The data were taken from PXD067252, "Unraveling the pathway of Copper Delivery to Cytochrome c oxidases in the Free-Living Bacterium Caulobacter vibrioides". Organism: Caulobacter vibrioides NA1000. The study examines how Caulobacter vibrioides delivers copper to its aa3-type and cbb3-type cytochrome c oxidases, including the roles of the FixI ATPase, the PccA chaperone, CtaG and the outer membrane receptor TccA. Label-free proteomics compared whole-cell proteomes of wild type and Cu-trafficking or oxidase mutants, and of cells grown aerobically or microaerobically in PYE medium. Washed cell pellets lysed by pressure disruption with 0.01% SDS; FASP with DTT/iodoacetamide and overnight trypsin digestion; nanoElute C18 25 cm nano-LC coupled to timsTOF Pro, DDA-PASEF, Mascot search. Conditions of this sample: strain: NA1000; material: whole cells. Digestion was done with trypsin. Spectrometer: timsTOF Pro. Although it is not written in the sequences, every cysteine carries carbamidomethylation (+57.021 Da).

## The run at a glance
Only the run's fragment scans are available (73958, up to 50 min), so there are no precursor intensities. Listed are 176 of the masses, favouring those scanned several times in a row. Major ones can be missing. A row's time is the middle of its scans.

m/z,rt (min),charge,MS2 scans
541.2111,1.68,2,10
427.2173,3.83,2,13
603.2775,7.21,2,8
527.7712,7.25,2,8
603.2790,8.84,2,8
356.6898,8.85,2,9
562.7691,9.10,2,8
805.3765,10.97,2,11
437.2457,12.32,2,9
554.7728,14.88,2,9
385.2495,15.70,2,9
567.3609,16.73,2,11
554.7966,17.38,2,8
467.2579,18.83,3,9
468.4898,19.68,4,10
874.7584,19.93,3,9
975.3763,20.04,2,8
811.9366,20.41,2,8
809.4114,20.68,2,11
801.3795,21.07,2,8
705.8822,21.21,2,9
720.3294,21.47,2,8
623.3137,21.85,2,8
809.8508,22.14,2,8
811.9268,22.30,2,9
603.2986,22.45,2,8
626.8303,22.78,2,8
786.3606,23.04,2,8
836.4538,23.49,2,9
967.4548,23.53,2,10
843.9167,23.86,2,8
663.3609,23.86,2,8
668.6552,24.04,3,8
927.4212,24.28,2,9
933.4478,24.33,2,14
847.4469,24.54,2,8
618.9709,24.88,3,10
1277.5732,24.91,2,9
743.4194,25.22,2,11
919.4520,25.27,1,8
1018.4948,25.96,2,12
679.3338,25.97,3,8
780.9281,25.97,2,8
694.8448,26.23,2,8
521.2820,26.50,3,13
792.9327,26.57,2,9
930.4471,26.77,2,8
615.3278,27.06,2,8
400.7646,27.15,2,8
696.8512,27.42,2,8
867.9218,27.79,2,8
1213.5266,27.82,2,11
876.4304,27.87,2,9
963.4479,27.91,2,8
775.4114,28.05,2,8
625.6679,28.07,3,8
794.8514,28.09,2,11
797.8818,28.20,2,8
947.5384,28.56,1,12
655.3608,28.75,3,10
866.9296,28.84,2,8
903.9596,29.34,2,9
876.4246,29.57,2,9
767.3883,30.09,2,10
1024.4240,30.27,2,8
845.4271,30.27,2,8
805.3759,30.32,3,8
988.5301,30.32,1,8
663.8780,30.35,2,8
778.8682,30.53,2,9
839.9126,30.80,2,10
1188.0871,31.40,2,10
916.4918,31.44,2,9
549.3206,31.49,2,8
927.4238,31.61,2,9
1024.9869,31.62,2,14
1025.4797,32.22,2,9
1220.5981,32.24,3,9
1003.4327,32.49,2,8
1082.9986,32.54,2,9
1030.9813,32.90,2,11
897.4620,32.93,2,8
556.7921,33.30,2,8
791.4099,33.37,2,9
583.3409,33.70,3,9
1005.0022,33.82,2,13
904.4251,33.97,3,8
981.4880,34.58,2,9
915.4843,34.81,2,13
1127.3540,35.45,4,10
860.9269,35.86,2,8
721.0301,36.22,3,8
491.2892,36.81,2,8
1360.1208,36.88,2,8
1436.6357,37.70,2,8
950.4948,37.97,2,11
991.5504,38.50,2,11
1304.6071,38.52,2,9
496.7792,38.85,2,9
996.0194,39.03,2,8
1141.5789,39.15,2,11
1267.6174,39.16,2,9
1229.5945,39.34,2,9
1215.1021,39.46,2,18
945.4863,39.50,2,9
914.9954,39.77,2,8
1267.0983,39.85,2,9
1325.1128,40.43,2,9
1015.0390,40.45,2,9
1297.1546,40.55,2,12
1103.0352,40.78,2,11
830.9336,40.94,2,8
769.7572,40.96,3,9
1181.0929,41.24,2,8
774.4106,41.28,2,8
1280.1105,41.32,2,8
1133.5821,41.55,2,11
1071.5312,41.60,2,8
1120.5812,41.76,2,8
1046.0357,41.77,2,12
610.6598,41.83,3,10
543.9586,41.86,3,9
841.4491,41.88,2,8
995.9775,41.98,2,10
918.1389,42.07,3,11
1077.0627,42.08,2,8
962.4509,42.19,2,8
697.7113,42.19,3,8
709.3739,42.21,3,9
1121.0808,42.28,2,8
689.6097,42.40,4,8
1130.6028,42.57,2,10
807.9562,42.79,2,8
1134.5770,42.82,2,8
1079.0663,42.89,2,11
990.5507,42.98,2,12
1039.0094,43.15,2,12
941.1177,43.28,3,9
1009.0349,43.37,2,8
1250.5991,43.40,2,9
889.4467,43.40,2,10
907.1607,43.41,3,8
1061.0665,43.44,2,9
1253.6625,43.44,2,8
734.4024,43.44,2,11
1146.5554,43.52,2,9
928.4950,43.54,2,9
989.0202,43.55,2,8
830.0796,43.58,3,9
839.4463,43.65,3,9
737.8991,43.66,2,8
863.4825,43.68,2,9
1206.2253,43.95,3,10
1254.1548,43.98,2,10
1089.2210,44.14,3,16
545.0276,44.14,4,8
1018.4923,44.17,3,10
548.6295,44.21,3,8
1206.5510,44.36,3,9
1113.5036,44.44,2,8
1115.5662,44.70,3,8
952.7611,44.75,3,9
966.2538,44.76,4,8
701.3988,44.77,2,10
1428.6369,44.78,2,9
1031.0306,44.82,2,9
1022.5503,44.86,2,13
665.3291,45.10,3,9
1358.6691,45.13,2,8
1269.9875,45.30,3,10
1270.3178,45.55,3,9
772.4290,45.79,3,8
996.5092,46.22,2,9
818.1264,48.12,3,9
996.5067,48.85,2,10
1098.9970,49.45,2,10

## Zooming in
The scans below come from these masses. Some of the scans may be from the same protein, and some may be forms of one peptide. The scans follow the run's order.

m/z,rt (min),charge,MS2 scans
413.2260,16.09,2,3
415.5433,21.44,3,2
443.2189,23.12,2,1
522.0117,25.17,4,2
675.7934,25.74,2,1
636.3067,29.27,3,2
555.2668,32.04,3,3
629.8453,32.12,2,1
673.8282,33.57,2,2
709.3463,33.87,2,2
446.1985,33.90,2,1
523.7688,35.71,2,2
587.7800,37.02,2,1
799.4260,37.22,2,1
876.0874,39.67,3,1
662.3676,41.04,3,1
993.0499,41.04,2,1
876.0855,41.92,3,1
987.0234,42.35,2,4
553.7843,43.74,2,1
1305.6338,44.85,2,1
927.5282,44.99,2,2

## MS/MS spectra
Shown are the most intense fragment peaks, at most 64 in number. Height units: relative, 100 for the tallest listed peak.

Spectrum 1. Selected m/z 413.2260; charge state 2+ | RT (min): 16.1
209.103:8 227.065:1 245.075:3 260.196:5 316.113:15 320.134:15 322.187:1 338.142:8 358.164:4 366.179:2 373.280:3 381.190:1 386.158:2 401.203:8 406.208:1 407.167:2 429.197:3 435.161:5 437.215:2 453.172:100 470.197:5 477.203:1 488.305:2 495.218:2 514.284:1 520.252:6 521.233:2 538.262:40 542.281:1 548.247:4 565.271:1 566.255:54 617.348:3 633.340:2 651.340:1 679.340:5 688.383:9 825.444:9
Candidates:
- HAEDIIK (confidence 99%)
From: ATP-dependent Clp protease proteolytic subunit (clpP, B8GX16)
Peak assignments:
| m/z | ion |
|---|---|
| 260.196 | y_2 |
| 373.280 | y_3 |
| 488.305 | y_4 |
| 617.348 | y_5 |
| 688.383 | y_6 |
| 209.103 | b_2 |
| 338.142 | b_3 |
| 453.172 | b_4 |
| 566.255 | b_5 |
| 679.340 | b_6 |
| 320.134 | b_3-H2O |
| 435.161 | b_4-H2O |
| 548.247 | b_5-H2O |
| 538.262 | a_5 |
| 651.340 | a_6 |
| 825.444 | precursor |
| 227.065 | internal-ED-H2O |
| 245.075 | internal-ED |
| 316.113 | internal-AED |
| 429.197 | internal-AEDI |

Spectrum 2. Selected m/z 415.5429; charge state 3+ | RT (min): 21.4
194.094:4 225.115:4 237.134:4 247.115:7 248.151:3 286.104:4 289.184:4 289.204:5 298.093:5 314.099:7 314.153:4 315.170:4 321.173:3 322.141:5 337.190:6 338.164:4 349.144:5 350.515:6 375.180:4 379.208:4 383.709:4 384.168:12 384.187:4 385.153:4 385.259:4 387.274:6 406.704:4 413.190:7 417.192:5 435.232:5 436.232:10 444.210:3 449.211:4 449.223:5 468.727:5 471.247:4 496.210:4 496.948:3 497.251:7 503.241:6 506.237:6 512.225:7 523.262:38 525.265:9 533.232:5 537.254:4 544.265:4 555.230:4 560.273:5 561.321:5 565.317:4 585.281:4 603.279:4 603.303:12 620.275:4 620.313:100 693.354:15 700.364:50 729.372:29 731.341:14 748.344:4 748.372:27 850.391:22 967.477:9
Candidates:
- IM(+15.99)VHQPSGGFR (confidence 99%)
From: ATP-dependent Clp protease proteolytic subunit (clpP, B8GX16)
Peak assignments:
| m/z | ion |
|---|---|
| 379.208 | y_3 |
| 436.232 | y_4 |
| 523.262 | y_5 |
| 620.313 | y_6 |
| 748.372 | y_7 |
| 497.251 | b_4 |
| 506.237 | y_5-NH3 |
| 731.341 | y_7-NH3 |
| 967.477 | y_9-NH3 |
| 384.168 | internal-M(+15.99)VH |
| 512.225 | internal-M(+15.99)VHQ |

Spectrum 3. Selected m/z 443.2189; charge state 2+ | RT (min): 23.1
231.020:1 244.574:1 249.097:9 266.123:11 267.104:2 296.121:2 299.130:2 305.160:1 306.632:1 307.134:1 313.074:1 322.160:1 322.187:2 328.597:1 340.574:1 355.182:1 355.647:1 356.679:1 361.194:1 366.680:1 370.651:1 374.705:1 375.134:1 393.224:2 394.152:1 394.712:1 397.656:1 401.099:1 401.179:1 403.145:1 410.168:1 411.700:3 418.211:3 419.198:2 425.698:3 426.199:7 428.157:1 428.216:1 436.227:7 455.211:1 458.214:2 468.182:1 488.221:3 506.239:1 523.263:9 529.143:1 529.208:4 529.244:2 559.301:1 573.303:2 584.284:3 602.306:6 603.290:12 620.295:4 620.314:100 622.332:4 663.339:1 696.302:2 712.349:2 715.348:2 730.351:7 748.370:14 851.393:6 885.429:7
Against scan 2, the neutral mass is about 359.18 Da lighter. Recurring here: that scan's y_4, y_5, y_6 and y_7.
Candidates:
- HQPSGGFR (confidence 99%)
From: ATP-dependent Clp protease proteolytic subunit (clpP, B8GX16)
Peak assignments:
| m/z | ion |
|---|---|
| 322.187 | y_2 |
| 436.227 | y_4 |
| 523.263 | y_5 |
| 620.314 | y_6 |
| 748.370 | y_7 |
| 266.123 | b_2 |
| 305.160 | y_2-NH3 |
| 419.198 | y_4-NH3 |
| 506.239 | y_5-NH3 |
| 602.306 | y_6-H2O |
| 603.290 | y_6-NH3 |
| 249.097 | b_2-NH3 |
| 885.429 | precursor |

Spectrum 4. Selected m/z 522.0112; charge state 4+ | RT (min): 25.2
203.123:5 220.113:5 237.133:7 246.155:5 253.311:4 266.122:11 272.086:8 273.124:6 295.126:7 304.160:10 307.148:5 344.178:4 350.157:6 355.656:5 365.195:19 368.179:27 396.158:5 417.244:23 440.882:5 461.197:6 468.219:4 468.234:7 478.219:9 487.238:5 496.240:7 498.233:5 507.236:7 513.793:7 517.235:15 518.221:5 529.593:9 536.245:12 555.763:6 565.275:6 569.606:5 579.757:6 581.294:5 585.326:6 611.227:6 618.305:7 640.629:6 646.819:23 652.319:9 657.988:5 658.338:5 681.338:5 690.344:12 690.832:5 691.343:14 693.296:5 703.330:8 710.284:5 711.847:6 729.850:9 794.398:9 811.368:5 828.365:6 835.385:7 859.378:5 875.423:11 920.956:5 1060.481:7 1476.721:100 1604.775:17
Candidates:
- IMVHQPSGGFRGQASDIER (confidence 99%)
From: ATP-dependent Clp protease proteolytic subunit (clpP, B8GX16)
Peak assignments:
| m/z | ion |
|---|---|
| 304.160 | y_2 |
| 417.244 | y_3 |
| 690.344 | y_6 |
| 875.423 | y_8 |
| 618.305 | y_11^2 |
| 646.819 | y_12^2 |
| 1476.721 | y_14 |
| 1604.775 | y_15 |
| 920.956 | y_17^2 |
| 657.988 | y_18^3 |
| 681.338 | y_13-H2O^2 |
| 729.850 | y_14-H2O^2 |
| 365.195 | internal-VHQ |

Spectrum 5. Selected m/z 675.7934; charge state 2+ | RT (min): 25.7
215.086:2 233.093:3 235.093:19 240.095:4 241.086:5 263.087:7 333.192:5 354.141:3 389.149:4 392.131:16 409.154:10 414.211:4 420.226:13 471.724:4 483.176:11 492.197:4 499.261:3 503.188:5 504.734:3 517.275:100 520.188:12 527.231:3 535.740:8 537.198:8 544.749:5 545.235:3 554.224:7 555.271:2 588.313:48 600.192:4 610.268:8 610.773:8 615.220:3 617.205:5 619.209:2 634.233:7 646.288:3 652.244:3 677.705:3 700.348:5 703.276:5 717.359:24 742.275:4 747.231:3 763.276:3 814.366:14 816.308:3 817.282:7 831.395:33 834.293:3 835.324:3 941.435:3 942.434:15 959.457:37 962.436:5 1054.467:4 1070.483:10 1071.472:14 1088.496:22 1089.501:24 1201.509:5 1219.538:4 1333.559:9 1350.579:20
Candidates:
- MMEQNEAPSWK (confidence 99%)
From: ABC2-family membrane transporter (CCNA_01334, A0A0H3C7U3)
Peak assignments:
| m/z | ion |
|---|---|
| 333.192 | y_2 |
| 420.226 | y_3 |
| 517.275 | y_4 |
| 588.313 | y_5 |
| 717.359 | y_6 |
| 831.395 | y_7 |
| 959.457 | y_8 |
| 1088.496 | y_9 |
| 544.749 | y_9^2 |
| 1219.538 | y_10 |
| 610.268 | y_10^2 |
| 263.087 | b_2 |
| 392.131 | b_3 |
| 520.188 | b_4 |
| 634.233 | b_5 |
| 763.276 | b_6 |
| 499.261 | y_4-H2O |
| 814.366 | y_7-NH3 |
| 941.435 | y_8-H2O |
| 942.434 | y_8-NH3 |
| 471.724 | y_8-NH3^2 |
| 1070.483 | y_9-H2O |
| 1071.472 | y_9-NH3 |
| 535.740 | y_9-H2O^2 |
| 617.205 | b_5-NH3 |
| 816.308 | b_7-H2O |
| 817.282 | b_7-NH3 |
| 235.093 | a_2 |
| 1350.579 | precursor |
| 389.149 | internal-MEQ |
| 503.188 | internal-MEQN |
| 610.773 | y_10^2 13C |
| 1089.501 | y_9 13C |

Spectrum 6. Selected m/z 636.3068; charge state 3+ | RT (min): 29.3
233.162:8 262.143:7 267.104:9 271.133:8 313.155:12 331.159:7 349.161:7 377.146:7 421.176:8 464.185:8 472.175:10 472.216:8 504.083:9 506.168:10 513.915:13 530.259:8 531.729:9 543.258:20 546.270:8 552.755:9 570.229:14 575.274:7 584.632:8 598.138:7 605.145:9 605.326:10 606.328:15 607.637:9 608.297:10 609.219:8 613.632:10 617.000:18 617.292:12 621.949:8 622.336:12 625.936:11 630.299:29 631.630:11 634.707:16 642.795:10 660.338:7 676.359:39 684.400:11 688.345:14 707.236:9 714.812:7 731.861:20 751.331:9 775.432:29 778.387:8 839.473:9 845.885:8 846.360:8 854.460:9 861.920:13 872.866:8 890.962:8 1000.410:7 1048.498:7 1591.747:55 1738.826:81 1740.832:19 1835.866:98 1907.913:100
Candidates:
- APFESGVCFHVATNKDK (confidence 99%)
From: Lipoprotein (CCNA_01534, A0A0H3C865)
Peak assignments:
| m/z | ion |
|---|---|
| 262.143 | y_2 |
| 605.326 | y_5 |
| 676.359 | y_6 |
| 775.432 | y_7 |
| 688.345 | y_12^2 |
| 731.861 | y_13^2 |
| 1591.747 | y_14 |
| 1738.826 | y_15 |
| 1835.866 | y_16 |
| 642.795 | b_12-H2O^2 |
| 617.292 | internal-PFESGV |

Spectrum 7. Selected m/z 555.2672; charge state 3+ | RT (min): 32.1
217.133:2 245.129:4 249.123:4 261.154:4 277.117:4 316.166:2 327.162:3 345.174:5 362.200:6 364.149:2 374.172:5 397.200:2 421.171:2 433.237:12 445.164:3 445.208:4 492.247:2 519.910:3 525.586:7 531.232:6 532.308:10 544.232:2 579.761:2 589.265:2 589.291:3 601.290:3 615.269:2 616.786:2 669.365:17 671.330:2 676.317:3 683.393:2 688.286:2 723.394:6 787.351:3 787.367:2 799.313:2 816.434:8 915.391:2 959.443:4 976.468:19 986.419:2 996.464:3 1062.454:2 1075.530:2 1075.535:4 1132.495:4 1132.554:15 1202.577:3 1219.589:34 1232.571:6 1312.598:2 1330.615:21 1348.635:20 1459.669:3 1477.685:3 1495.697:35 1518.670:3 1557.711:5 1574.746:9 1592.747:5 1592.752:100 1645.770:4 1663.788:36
Against scan 6, this peptide measures about 243.12 Da lighter. Shifted by that mass: that scan's y_5 to 362.200 (y_3 here), y_6 to 433.237 (y_4 here), y_7 to 532.308 (y_5 here), y_14 to 1348.635 (y_12 here), y_15 to 1495.697 (y_13 here).
Candidates:
- APFESGVCFHVATNK (confidence 99%)
From: Lipoprotein (CCNA_01534, A0A0H3C865)
Peak assignments:
| m/z | ion |
|---|---|
| 261.154 | y_2 |
| 362.200 | y_3 |
| 433.237 | y_4 |
| 532.308 | y_5 |
| 669.365 | y_6 |
| 816.434 | y_7 |
| 976.468 | y_8 |
| 1075.535 | y_9 |
| 1132.554 | y_10 |
| 1219.589 | y_11 |
| 1348.635 | y_12 |
| 1495.697 | y_13 |
| 1592.752 | y_14 |
| 316.166 | b_3 |
| 445.208 | b_4 |
| 589.265 | b_6 |
| 1132.495 | b_10 |
| 345.174 | y_3-NH3 |
| 959.443 | y_8-NH3 |
| 1202.577 | y_11-NH3 |
| 601.290 | y_11-H2O^2 |
| 1330.615 | y_12-H2O |
| 1477.685 | y_13-H2O |
| 1574.746 | y_14-H2O |
| 1663.788 | precursor |
| 217.133 | internal-PF-CO |
| 245.129 | internal-PF |
| 249.123 | internal-FE-CO |
| 277.117 | internal-FE |
| 364.149 | internal-FES |
| 374.172 | internal-PFE |
| 421.171 | internal-FESG |
| 445.164 | internal-CFH |
| 544.232 | internal-VCFH |

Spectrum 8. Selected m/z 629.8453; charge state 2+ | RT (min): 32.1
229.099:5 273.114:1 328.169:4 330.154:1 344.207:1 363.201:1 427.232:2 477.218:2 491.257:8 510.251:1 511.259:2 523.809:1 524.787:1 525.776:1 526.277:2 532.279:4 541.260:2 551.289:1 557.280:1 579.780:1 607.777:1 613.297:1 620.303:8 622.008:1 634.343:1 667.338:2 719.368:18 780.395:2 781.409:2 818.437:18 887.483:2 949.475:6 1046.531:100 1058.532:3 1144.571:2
Candidates:
- LVPMVVEQTSR (confidence 99%)
From: ATP-dependent Clp protease proteolytic subunit (clpP, B8GX16)
Peak assignments:
| m/z | ion |
|---|---|
| 363.201 | y_3 |
| 491.257 | y_4 |
| 620.303 | y_5 |
| 719.368 | y_6 |
| 818.437 | y_7 |
| 949.475 | y_8 |
| 1046.531 | y_9 |
| 229.099 | internal-PM |
| 328.169 | internal-VPM |

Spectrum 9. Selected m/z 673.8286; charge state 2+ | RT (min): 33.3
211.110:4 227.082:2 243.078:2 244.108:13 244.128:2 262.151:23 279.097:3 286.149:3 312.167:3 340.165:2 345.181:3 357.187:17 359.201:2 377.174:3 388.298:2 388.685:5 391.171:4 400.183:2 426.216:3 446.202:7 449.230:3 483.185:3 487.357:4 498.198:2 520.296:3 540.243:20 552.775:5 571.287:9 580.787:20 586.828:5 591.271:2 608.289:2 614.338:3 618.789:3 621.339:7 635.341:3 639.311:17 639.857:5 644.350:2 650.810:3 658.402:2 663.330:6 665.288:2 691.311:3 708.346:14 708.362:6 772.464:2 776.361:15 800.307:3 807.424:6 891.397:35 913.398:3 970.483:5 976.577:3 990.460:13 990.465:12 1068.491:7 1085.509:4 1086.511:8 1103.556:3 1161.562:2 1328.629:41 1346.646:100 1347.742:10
Candidates:
- WGLVDHVYDSR (confidence 99%)
From: ATP-dependent Clp protease proteolytic subunit (clpP, B8GX16)
Peak assignments:
| m/z | ion |
|---|---|
| 262.151 | y_2 |
| 377.174 | y_3 |
| 540.243 | y_4 |
| 639.311 | y_5 |
| 776.361 | y_6 |
| 388.685 | y_6^2 |
| 891.397 | y_7 |
| 446.202 | y_7^2 |
| 990.465 | y_8 |
| 1103.556 | y_9 |
| 580.787 | y_10^2 |
| 244.108 | b_2 |
| 357.187 | b_3 |
| 571.287 | b_5 |
| 708.346 | b_6 |
| 807.424 | b_7 |
| 970.483 | b_8 |
| 1085.509 | b_9 |
| 1086.511 | y_9-NH3 |
| 1346.646 | precursor |
| 279.097 | internal-YD |

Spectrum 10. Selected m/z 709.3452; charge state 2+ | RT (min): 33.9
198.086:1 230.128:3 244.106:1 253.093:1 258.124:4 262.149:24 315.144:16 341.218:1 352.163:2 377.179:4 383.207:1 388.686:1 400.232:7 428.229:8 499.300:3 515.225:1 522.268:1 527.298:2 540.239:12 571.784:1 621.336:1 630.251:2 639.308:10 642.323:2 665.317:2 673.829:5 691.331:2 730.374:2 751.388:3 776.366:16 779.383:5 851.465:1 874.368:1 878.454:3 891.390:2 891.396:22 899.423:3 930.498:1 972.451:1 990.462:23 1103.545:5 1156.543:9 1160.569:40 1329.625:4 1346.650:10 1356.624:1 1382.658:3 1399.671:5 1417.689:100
Relative to scan 9, the neutral mass is about 71.03 Da heavier. Shared peaks include that scan's y_3, y_4, y_5, y_6, y_6^2, y_7, y_8 and y_9. Moved by the same mass: that scan's b_2 to 315.144 (b_3 here), b_3 to 428.229 (b_4 here), b_5 to 642.323 (b_6 here), b_6 to 779.383 (b_7 here), b_7 to 878.454 (b_8 here).
Candidates:
- AWGLVDHVYDSR (confidence 99%)
From: ATP-dependent Clp protease proteolytic subunit (clpP, B8GX16)
Peak assignments:
| m/z | ion |
|---|---|
| 262.149 | y_2 |
| 377.179 | y_3 |
| 540.239 | y_4 |
| 639.308 | y_5 |
| 776.366 | y_6 |
| 388.686 | y_6^2 |
| 891.396 | y_7 |
| 990.462 | y_8 |
| 1103.545 | y_9 |
| 1160.569 | y_10 |
| 1346.650 | y_11 |
| 673.829 | y_11^2 |
| 258.124 | b_2 |
| 315.144 | b_3 |
| 428.229 | b_4 |
| 527.298 | b_5 |
| 642.323 | b_6 |
| 779.383 | b_7 |
| 878.454 | b_8 |
| 1156.543 | b_10 |
| 874.368 | y_7-NH3 |
| 972.451 | y_8-H2O |
| 571.784 | y_10-H2O^2 |
| 1329.625 | y_11-NH3 |
| 665.317 | y_11-NH3^2 |
| 230.128 | a_2 |
| 400.232 | a_4 |
| 499.300 | a_5 |
| 751.388 | a_7 |
| 1417.689 | precursor |
| 244.106 | internal-WG |
| 253.093 | internal-DH |
| 352.163 | internal-VDH |
| 515.225 | internal-DHVY |

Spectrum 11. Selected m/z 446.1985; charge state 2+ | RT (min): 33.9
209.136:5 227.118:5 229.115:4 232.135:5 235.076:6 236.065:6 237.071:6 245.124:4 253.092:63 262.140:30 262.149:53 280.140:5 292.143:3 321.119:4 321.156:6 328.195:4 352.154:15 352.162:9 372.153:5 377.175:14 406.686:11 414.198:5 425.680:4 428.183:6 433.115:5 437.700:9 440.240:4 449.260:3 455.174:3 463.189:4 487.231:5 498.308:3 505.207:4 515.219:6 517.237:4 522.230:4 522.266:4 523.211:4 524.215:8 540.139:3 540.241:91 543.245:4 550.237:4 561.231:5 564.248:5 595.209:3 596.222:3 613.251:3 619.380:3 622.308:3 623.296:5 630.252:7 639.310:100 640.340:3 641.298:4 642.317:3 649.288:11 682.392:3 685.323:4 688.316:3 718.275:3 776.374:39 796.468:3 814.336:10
Relative to scan 9, the neutral mass is about 455.26 Da lighter. Shared peaks include scan 9's y_2, y_3, y_4, y_5 and y_6. Shifted by that mass: scan 9's b_6 to 253.092 (b_2 here), b_7 to 352.162 (b_3 here), b_8 to 515.219 (b_4 here), b_9 to 630.252 (b_5 here).
Candidates:
- DHVYDSR (confidence 98%)
From: ATP-dependent Clp protease proteolytic subunit (clpP, B8GX16)
Peak assignments:
| m/z | ion |
|---|---|
| 262.149 | y_2 |
| 377.175 | y_3 |
| 540.241 | y_4 |
| 639.310 | y_5 |
| 776.374 | y_6 |
| 253.092 | b_2 |
| 352.162 | b_3 |
| 515.219 | b_4 |
| 630.252 | b_5 |
| 245.124 | y_2-NH3 |
| 522.230 | y_4-H2O |
| 523.211 | y_4-NH3 |
| 487.231 | a_4 |

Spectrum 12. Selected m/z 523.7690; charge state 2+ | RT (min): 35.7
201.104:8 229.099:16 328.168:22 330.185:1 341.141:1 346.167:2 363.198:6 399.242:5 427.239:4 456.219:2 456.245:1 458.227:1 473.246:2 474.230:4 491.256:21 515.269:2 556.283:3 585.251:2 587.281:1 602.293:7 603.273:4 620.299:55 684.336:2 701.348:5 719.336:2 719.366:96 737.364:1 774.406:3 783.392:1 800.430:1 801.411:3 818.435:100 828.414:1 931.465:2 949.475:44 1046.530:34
Against scan 8, the neutral mass is about 212.15 Da lighter. The peaks in common include scan 8's y_3, y_4, y_5, y_6, y_7 and y_8.
Candidates:
- PMVVEQTSR (confidence 99%)
From: ATP-dependent Clp protease proteolytic subunit (clpP, B8GX16)
Peak assignments:
| m/z | ion |
|---|---|
| 363.198 | y_3 |
| 491.256 | y_4 |
| 620.299 | y_5 |
| 719.366 | y_6 |
| 818.435 | y_7 |
| 949.475 | y_8 |
| 229.099 | b_2 |
| 328.168 | b_3 |
| 427.239 | b_4 |
| 556.283 | b_5 |
| 684.336 | b_6 |
| 346.167 | y_3-NH3 |
| 473.246 | y_4-H2O |
| 474.230 | y_4-NH3 |
| 602.293 | y_5-H2O |
| 603.273 | y_5-NH3 |
| 800.430 | y_7-H2O |
| 801.411 | y_7-NH3 |
| 931.465 | y_8-H2O |
| 201.104 | a_2 |
| 399.242 | a_4 |
| 1046.530 | precursor |
| 330.185 | internal-MVV |
| 456.245 | internal-VVEQ |

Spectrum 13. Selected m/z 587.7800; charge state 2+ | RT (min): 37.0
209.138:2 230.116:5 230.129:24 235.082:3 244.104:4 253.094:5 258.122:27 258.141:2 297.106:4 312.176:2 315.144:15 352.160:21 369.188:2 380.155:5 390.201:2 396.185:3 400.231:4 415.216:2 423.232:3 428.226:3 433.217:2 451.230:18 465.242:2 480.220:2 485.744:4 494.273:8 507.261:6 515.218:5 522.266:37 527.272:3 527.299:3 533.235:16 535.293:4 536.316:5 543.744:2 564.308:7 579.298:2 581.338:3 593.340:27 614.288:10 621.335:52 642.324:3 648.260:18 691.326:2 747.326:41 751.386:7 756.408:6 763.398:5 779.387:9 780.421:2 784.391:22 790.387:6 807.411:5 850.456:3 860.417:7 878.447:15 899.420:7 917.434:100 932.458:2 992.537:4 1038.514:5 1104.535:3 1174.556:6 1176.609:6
Relative to scan 10, the neutral mass is about 243.13 Da lighter. Shared peaks include that scan's b_2, b_3, b_4, b_5, b_6, b_7 and b_8. Moved by the same mass: scan 10's y_4 to 297.106 (y_2 here), y_6 to 533.235 (y_4 here), y_7 to 648.260 (y_5 here), y_8 to 747.326 (y_6 here), y_9 to 860.417 (y_7 here).
Candidates:
- AWGLVDHVYD (confidence 99%)
From: ATP-dependent Clp protease proteolytic subunit (clpP, B8GX16)
Peak assignments:
| m/z | ion |
|---|---|
| 297.106 | y_2 |
| 533.235 | y_4 |
| 648.260 | y_5 |
| 747.326 | y_6 |
| 860.417 | y_7 |
| 917.434 | y_8 |
| 258.122 | b_2 |
| 315.144 | b_3 |
| 428.226 | b_4 |
| 527.299 | b_5 |
| 642.324 | b_6 |
| 779.387 | b_7 |
| 390.201 | b_7^2 |
| 878.447 | b_8 |
| 515.218 | y_4-H2O |
| 899.420 | y_8-H2O |
| 230.129 | a_2 |
| 400.231 | a_4 |
| 751.386 | a_7 |
| 850.456 | a_8 |
| 1174.556 | precursor |
| 253.094 | internal-DH |
| 352.160 | internal-VDH |
| 451.230 | internal-VDHV |
| 465.242 | internal-LVDH |

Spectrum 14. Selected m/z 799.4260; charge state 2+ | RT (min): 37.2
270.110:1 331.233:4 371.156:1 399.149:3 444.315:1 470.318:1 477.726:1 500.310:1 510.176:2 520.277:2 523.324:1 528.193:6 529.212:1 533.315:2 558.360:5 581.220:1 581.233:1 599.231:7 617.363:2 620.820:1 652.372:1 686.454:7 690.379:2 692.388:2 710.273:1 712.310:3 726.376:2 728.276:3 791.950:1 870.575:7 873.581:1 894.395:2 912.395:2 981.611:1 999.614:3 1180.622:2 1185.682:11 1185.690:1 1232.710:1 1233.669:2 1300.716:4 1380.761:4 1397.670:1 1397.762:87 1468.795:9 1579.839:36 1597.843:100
Candidates:
- EAPDGEEALKNLLAK (confidence 99%)
From: Chemotaxis receiver domain protein cheYII (CCNA_00446, A0A0H3C4P3)
Peak assignments:
| m/z | ion |
|---|---|
| 331.233 | y_3 |
| 444.315 | y_4 |
| 558.360 | y_5 |
| 686.454 | y_6 |
| 870.575 | y_8 |
| 999.614 | y_9 |
| 500.310 | y_9^2 |
| 1185.682 | y_11 |
| 1300.716 | y_12 |
| 1397.762 | y_13 |
| 1468.795 | y_14 |
| 599.231 | b_6 |
| 728.276 | b_7 |
| 912.395 | b_9 |
| 726.376 | b_14^2 |
| 981.611 | y_9-H2O |
| 690.379 | y_13-H2O^2 |
| 581.220 | b_6-H2O |
| 894.395 | b_9-H2O |
| 1597.843 | precursor |
| 270.110 | internal-PDG |
| 399.149 | internal-PDGE |
| 528.193 | internal-PDGEE |

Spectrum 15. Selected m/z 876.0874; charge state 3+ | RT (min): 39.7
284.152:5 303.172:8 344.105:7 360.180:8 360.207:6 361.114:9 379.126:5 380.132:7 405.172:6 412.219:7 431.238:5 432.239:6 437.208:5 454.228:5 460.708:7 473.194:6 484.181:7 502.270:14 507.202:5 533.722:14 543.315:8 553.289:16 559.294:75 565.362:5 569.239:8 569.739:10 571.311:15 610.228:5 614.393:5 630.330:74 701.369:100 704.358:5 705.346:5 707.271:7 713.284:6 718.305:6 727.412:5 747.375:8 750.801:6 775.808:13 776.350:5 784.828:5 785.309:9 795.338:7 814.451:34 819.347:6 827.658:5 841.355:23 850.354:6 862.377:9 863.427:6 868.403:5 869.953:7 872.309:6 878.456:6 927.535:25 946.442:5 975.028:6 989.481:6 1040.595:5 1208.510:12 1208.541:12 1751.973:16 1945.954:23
Candidates:
- SPVSTVCMGM(+15.99)AASM(+15.99)GSLLLAAGAAGQR (confidence 85%)
From: ATP-dependent Clp protease proteolytic subunit (clpP, B8GX16)
Peak assignments:
| m/z | ion |
|---|---|
| 431.238 | y_4 |
| 502.270 | y_5 |
| 559.294 | y_6 |
| 630.330 | y_7 |
| 701.369 | y_8 |
| 814.451 | y_9 |
| 927.535 | y_10 |
| 571.311 | b_6 |
| 862.377 | b_8 |
| 1208.510 | b_12 |
| 454.228 | b_5-H2O |
| 543.315 | a_6 |
| 379.126 | internal-SM(+15.99)GS |

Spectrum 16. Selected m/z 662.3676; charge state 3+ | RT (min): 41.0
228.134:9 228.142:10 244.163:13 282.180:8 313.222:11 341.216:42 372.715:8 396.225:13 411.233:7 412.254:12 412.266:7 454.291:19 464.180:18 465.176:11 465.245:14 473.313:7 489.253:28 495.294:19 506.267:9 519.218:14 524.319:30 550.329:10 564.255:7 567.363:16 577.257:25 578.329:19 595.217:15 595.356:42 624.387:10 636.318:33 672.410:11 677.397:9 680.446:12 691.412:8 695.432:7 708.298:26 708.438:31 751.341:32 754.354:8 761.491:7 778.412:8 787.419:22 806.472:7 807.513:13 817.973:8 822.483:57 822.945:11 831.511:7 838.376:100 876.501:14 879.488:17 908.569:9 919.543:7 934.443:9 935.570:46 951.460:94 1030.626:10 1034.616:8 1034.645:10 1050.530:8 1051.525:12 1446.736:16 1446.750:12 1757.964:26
Candidates:
- NLLAKPANLVISDFNMPK (confidence 99%)
From: Chemotaxis receiver domain protein cheYII (CCNA_00446, A0A0H3C4P3)
Peak assignments:
| m/z | ion |
|---|---|
| 244.163 | y_2 |
| 489.253 | y_4 |
| 636.318 | y_5 |
| 751.341 | y_6 |
| 838.376 | y_7 |
| 951.460 | y_8 |
| 1050.530 | y_9 |
| 787.419 | y_14^2 |
| 822.945 | y_15^2 |
| 1757.964 | y_16 |
| 879.488 | y_16^2 |
| 228.134 | b_2 |
| 341.216 | b_3 |
| 412.254 | b_4 |
| 708.438 | b_7 |
| 822.483 | b_8 |
| 935.570 | b_9 |
| 1034.645 | b_10 |
| 934.443 | y_8-NH3 |
| 778.412 | y_14-H2O^2 |
| 691.412 | b_7-NH3 |
| 313.222 | a_3 |
| 680.446 | a_7 |
| 396.225 | internal-PANL |
| 411.233 | internal-KPAN |
| 464.180 | internal-SDFN |
| 495.294 | internal-PANLV |

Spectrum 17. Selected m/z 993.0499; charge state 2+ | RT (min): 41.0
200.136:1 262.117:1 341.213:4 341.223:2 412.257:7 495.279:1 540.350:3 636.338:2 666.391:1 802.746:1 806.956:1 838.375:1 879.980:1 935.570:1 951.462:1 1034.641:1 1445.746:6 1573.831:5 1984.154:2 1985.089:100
The same neutral mass as scan 16, at another charge and at about the same time. Shared peaks include that scan's b_3, b_4, b_9, b_10, y_7 and y_8.
Candidates:
- NLLAKPANLVISDFNMPK (confidence 90%)
From: Chemotaxis receiver domain protein cheYII (CCNA_00446, A0A0H3C4P3)
Peak assignments:
| m/z | ion |
|---|---|
| 838.375 | y_7 |
| 951.462 | y_8 |
| 1445.746 | y_13 |
| 1573.831 | y_14 |
| 341.223 | b_3 |
| 412.257 | b_4 |
| 540.350 | b_5 |
| 935.570 | b_9 |
| 1034.641 | b_10 |
| 666.391 | b_13-H2O^2 |
| 200.136 | a_2 |
| 1985.089 | precursor |

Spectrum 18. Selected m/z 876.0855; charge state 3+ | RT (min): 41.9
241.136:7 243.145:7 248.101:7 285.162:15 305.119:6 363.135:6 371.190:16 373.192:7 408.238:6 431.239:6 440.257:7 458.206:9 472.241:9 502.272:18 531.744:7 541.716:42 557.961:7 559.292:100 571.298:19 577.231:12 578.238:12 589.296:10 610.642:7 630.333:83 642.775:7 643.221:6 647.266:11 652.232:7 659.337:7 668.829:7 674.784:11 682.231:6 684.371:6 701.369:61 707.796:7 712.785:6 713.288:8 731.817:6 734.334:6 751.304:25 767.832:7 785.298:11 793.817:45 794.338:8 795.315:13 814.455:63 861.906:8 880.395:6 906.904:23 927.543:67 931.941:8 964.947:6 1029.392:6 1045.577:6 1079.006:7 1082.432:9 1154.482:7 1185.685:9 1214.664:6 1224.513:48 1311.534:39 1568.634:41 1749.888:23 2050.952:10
Same precursor as scan 15, but 2 min later. A modification may sit on another residue here, which would move the fragments between the two sites. The peaks in common include scan 15's b_6, y_4, y_5, y_6, y_7, y_8, y_9 and y_10.
Candidates:
- SPVSTVCM(+15.99)GM(+15.99)AASMGSLLLAAGAAGQR (confidence 98%)
From: ATP-dependent Clp protease proteolytic subunit (clpP, B8GX16)
Peak assignments:
| m/z | ion |
|---|---|
| 431.239 | y_4 |
| 502.272 | y_5 |
| 559.292 | y_6 |
| 630.333 | y_7 |
| 701.369 | y_8 |
| 814.455 | y_9 |
| 927.543 | y_10 |
| 371.190 | b_4 |
| 472.241 | b_5 |
| 571.298 | b_6 |
| 1082.432 | b_10 |
| 1224.513 | b_12 |
| 1311.534 | b_13 |
| 1568.634 | b_16-H2O |
| 363.135 | internal-SMGS |

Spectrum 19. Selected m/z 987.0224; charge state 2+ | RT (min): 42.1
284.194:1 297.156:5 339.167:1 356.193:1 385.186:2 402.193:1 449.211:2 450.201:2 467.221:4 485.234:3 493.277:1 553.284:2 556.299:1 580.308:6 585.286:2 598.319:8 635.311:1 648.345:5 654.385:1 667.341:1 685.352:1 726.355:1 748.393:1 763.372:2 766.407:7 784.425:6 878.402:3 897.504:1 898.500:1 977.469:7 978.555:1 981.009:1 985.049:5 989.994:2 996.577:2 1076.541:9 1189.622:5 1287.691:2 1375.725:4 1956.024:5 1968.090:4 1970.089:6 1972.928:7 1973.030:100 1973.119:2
Candidates:
- PQASTISVLVVDDQLTMR (confidence 99%)
From: Chemotaxis receiver domain protein cheYII (CCNA_00446, A0A0H3C4P3)
Peak assignments:
| m/z | ion |
|---|---|
| 648.345 | y_5 |
| 763.372 | y_6 |
| 878.402 | y_7 |
| 977.469 | y_8 |
| 1076.541 | y_9 |
| 1189.622 | y_10 |
| 1375.725 | y_12 |
| 297.156 | b_3 |
| 485.234 | b_5 |
| 598.319 | b_6 |
| 685.352 | b_7 |
| 784.425 | b_8 |
| 897.504 | b_9 |
| 996.577 | b_10 |
| 467.221 | b_5-H2O |
| 580.308 | b_6-H2O |
| 667.341 | b_7-H2O |
| 766.407 | b_8-H2O |
| 978.555 | b_10-H2O |
| 1973.030 | precursor |

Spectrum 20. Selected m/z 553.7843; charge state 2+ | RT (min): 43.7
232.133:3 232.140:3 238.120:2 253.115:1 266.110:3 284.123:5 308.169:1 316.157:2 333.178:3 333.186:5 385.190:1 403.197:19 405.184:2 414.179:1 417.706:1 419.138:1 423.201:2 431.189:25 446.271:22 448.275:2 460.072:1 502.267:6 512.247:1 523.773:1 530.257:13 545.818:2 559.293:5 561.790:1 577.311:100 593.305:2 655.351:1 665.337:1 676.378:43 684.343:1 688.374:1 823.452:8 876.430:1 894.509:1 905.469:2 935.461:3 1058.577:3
Candidates:
- (-17.03)-QTAFVMLTGR (confidence 99%)
From: Chemotaxis receiver domain protein cheYII (CCNA_00446, A0A0H3C4P3)
Peak assignments:
| m/z | ion |
|---|---|
| 232.140 | y_2 |
| 333.186 | y_3 |
| 446.271 | y_4 |
| 577.311 | y_5 |
| 676.378 | y_6 |
| 823.452 | y_7 |
| 284.123 | b_3 |
| 431.189 | b_4 |
| 530.257 | b_5 |
| 316.157 | y_3-NH3 |
| 266.110 | b_3-H2O |
| 512.247 | b_5-H2O |
| 403.197 | a_4 |
| 502.267 | a_5 |

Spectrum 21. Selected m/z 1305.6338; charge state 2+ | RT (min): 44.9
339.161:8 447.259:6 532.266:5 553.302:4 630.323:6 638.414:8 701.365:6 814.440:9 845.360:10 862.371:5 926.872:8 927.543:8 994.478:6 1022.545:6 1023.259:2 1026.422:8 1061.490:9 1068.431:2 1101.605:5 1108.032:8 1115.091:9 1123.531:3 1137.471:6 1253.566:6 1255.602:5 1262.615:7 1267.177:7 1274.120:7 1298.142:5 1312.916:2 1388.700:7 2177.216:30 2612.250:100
Candidates:
- SPVSTVCMGM(+15.99)AASMGSLLLAAGAAGQR (confidence 45%)
- SPVSTVCMGMAASM(+15.99)GSLLLAAGAAGQR (confidence 10%)
From: ATP-dependent Clp protease proteolytic subunit (clpP, B8GX16), if the peptide is right
Peak assignments, taking the likeliest candidate:
| m/z | ion |
|---|---|
| 630.323 | y_7 |
| 701.365 | y_8 |
| 814.440 | y_9 |
| 927.543 | y_10 |
| 862.371 | b_8 |
| 1137.471 | b_11 |
| 1061.490 | y_22-NH3^2 |
| 1253.566 | y_26-NH3^2 |
| 553.302 | b_6-H2O |

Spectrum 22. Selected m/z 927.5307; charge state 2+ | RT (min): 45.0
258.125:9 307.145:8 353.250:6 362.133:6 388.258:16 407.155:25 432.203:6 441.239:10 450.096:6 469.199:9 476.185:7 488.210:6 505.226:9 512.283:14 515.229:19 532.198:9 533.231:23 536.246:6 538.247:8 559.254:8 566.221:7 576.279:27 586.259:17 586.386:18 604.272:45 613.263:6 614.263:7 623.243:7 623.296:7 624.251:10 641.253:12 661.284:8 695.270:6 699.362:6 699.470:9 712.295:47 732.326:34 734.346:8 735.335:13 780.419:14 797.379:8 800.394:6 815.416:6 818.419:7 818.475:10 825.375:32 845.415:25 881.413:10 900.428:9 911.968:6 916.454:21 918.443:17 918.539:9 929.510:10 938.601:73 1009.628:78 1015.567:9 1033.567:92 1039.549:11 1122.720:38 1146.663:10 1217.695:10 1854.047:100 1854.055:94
Candidates:
- AFGEGAAQLAPAALVVGIAK (confidence 90%)
From: Short-chain fatty acids transporter (CCNA_00614, A0A0H3C552)
Peak assignments:
| m/z | ion |
|---|---|
| 388.258 | y_4 |
| 586.386 | y_6 |
| 699.470 | y_7 |
| 938.601 | y_10 |
| 1009.628 | y_11 |
| 1122.720 | y_12 |
| 818.475 | y_18^2 |
| 533.231 | b_6 |
| 604.272 | b_7 |
| 732.326 | b_8 |
| 845.415 | b_9 |
| 916.454 | b_10 |
| 258.125 | b_3-H2O |
| 515.229 | b_6-H2O |
| 586.259 | b_7-H2O |
| 576.279 | a_7 |
| 918.539 | precursor-H2O^2 |
| 1854.047 | precursor |

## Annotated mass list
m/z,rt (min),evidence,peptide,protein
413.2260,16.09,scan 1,HAEDIIK,clpP
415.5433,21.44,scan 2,IM(+15.99)VHQPSGGFR,clpP
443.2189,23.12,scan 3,HQPSGGFR,clpP
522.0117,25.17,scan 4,IMVHQPSGGFRGQASDIER,clpP
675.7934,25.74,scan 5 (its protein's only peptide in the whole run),MMEQNEAPSWK,ABC2-family membrane transporter (A0A0H3C7U3) (rests on one peptide)
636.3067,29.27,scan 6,APFESGVCFHVATNKDK,Lipoprotein (A0A0H3C865)
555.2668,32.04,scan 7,APFESGVCFHVATNK,Lipoprotein (A0A0H3C865)
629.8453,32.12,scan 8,LVPMVVEQTSR,clpP
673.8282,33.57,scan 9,WGLVDHVYDSR,clpP
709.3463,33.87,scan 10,AWGLVDHVYDSR,clpP
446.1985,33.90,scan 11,DHVYDSR,clpP
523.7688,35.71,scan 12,PMVVEQTSR,clpP
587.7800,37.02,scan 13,AWGLVDHVYD,clpP
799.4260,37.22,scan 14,EAPDGEEALKNLLAK,Chemotaxis receiver domain protein cheYII (A0A0H3C4P3)
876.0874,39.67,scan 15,SPVSTVCMGM(+15.99)AASM(+15.99)GSLLLAAGAAGQR,clpP
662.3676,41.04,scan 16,NLLAKPANLVISDFNMPK,Chemotaxis receiver domain protein cheYII (A0A0H3C4P3)
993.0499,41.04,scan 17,NLLAKPANLVISDFNMPK,Chemotaxis receiver domain protein cheYII (A0A0H3C4P3)
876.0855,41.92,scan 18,SPVSTVCM(+15.99)GM(+15.99)AASMGSLLLAAGAAGQR,clpP
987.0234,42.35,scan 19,PQASTISVLVVDDQLTMR,Chemotaxis receiver domain protein cheYII (A0A0H3C4P3)
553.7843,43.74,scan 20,(-17.03)-QTAFVMLTGR,Chemotaxis receiver domain protein cheYII (A0A0H3C4P3)
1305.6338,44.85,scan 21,SPVSTVCMGM(+15.99)AASMGSLLLAAGAAGQR (only a guess),"clpP, if the peptide is right"
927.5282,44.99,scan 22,AFGEGAAQLAPAALVVGIAK,Short-chain fatty acids transporter (A0A0H3C552)

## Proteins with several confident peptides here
- Scans 1, 2, 3, 4, 8, 9, 10, 11, 12, 13, 15 and 18: 11 peptides of ATP-dependent Clp protease proteolytic subunit (clpP, B8GX16). These scans cover residues 11-21, 94-120, 128-153 and 190-201 of its 209 residues. Scan 21 may belong here too.
- Scans 6 and 7: 2 peptides of Lipoprotein (CCNA_01534, A0A0H3C865). These scans cover residues 27-43 of its 132 residues.
- Scans 14, 16, 17, 19 and 20: 4 peptides of Chemotaxis receiver domain protein cheYII (CCNA_00446, A0A0H3C4P3). These scans cover residues 2-19, 36-63 and 81-90 of its 129 residues.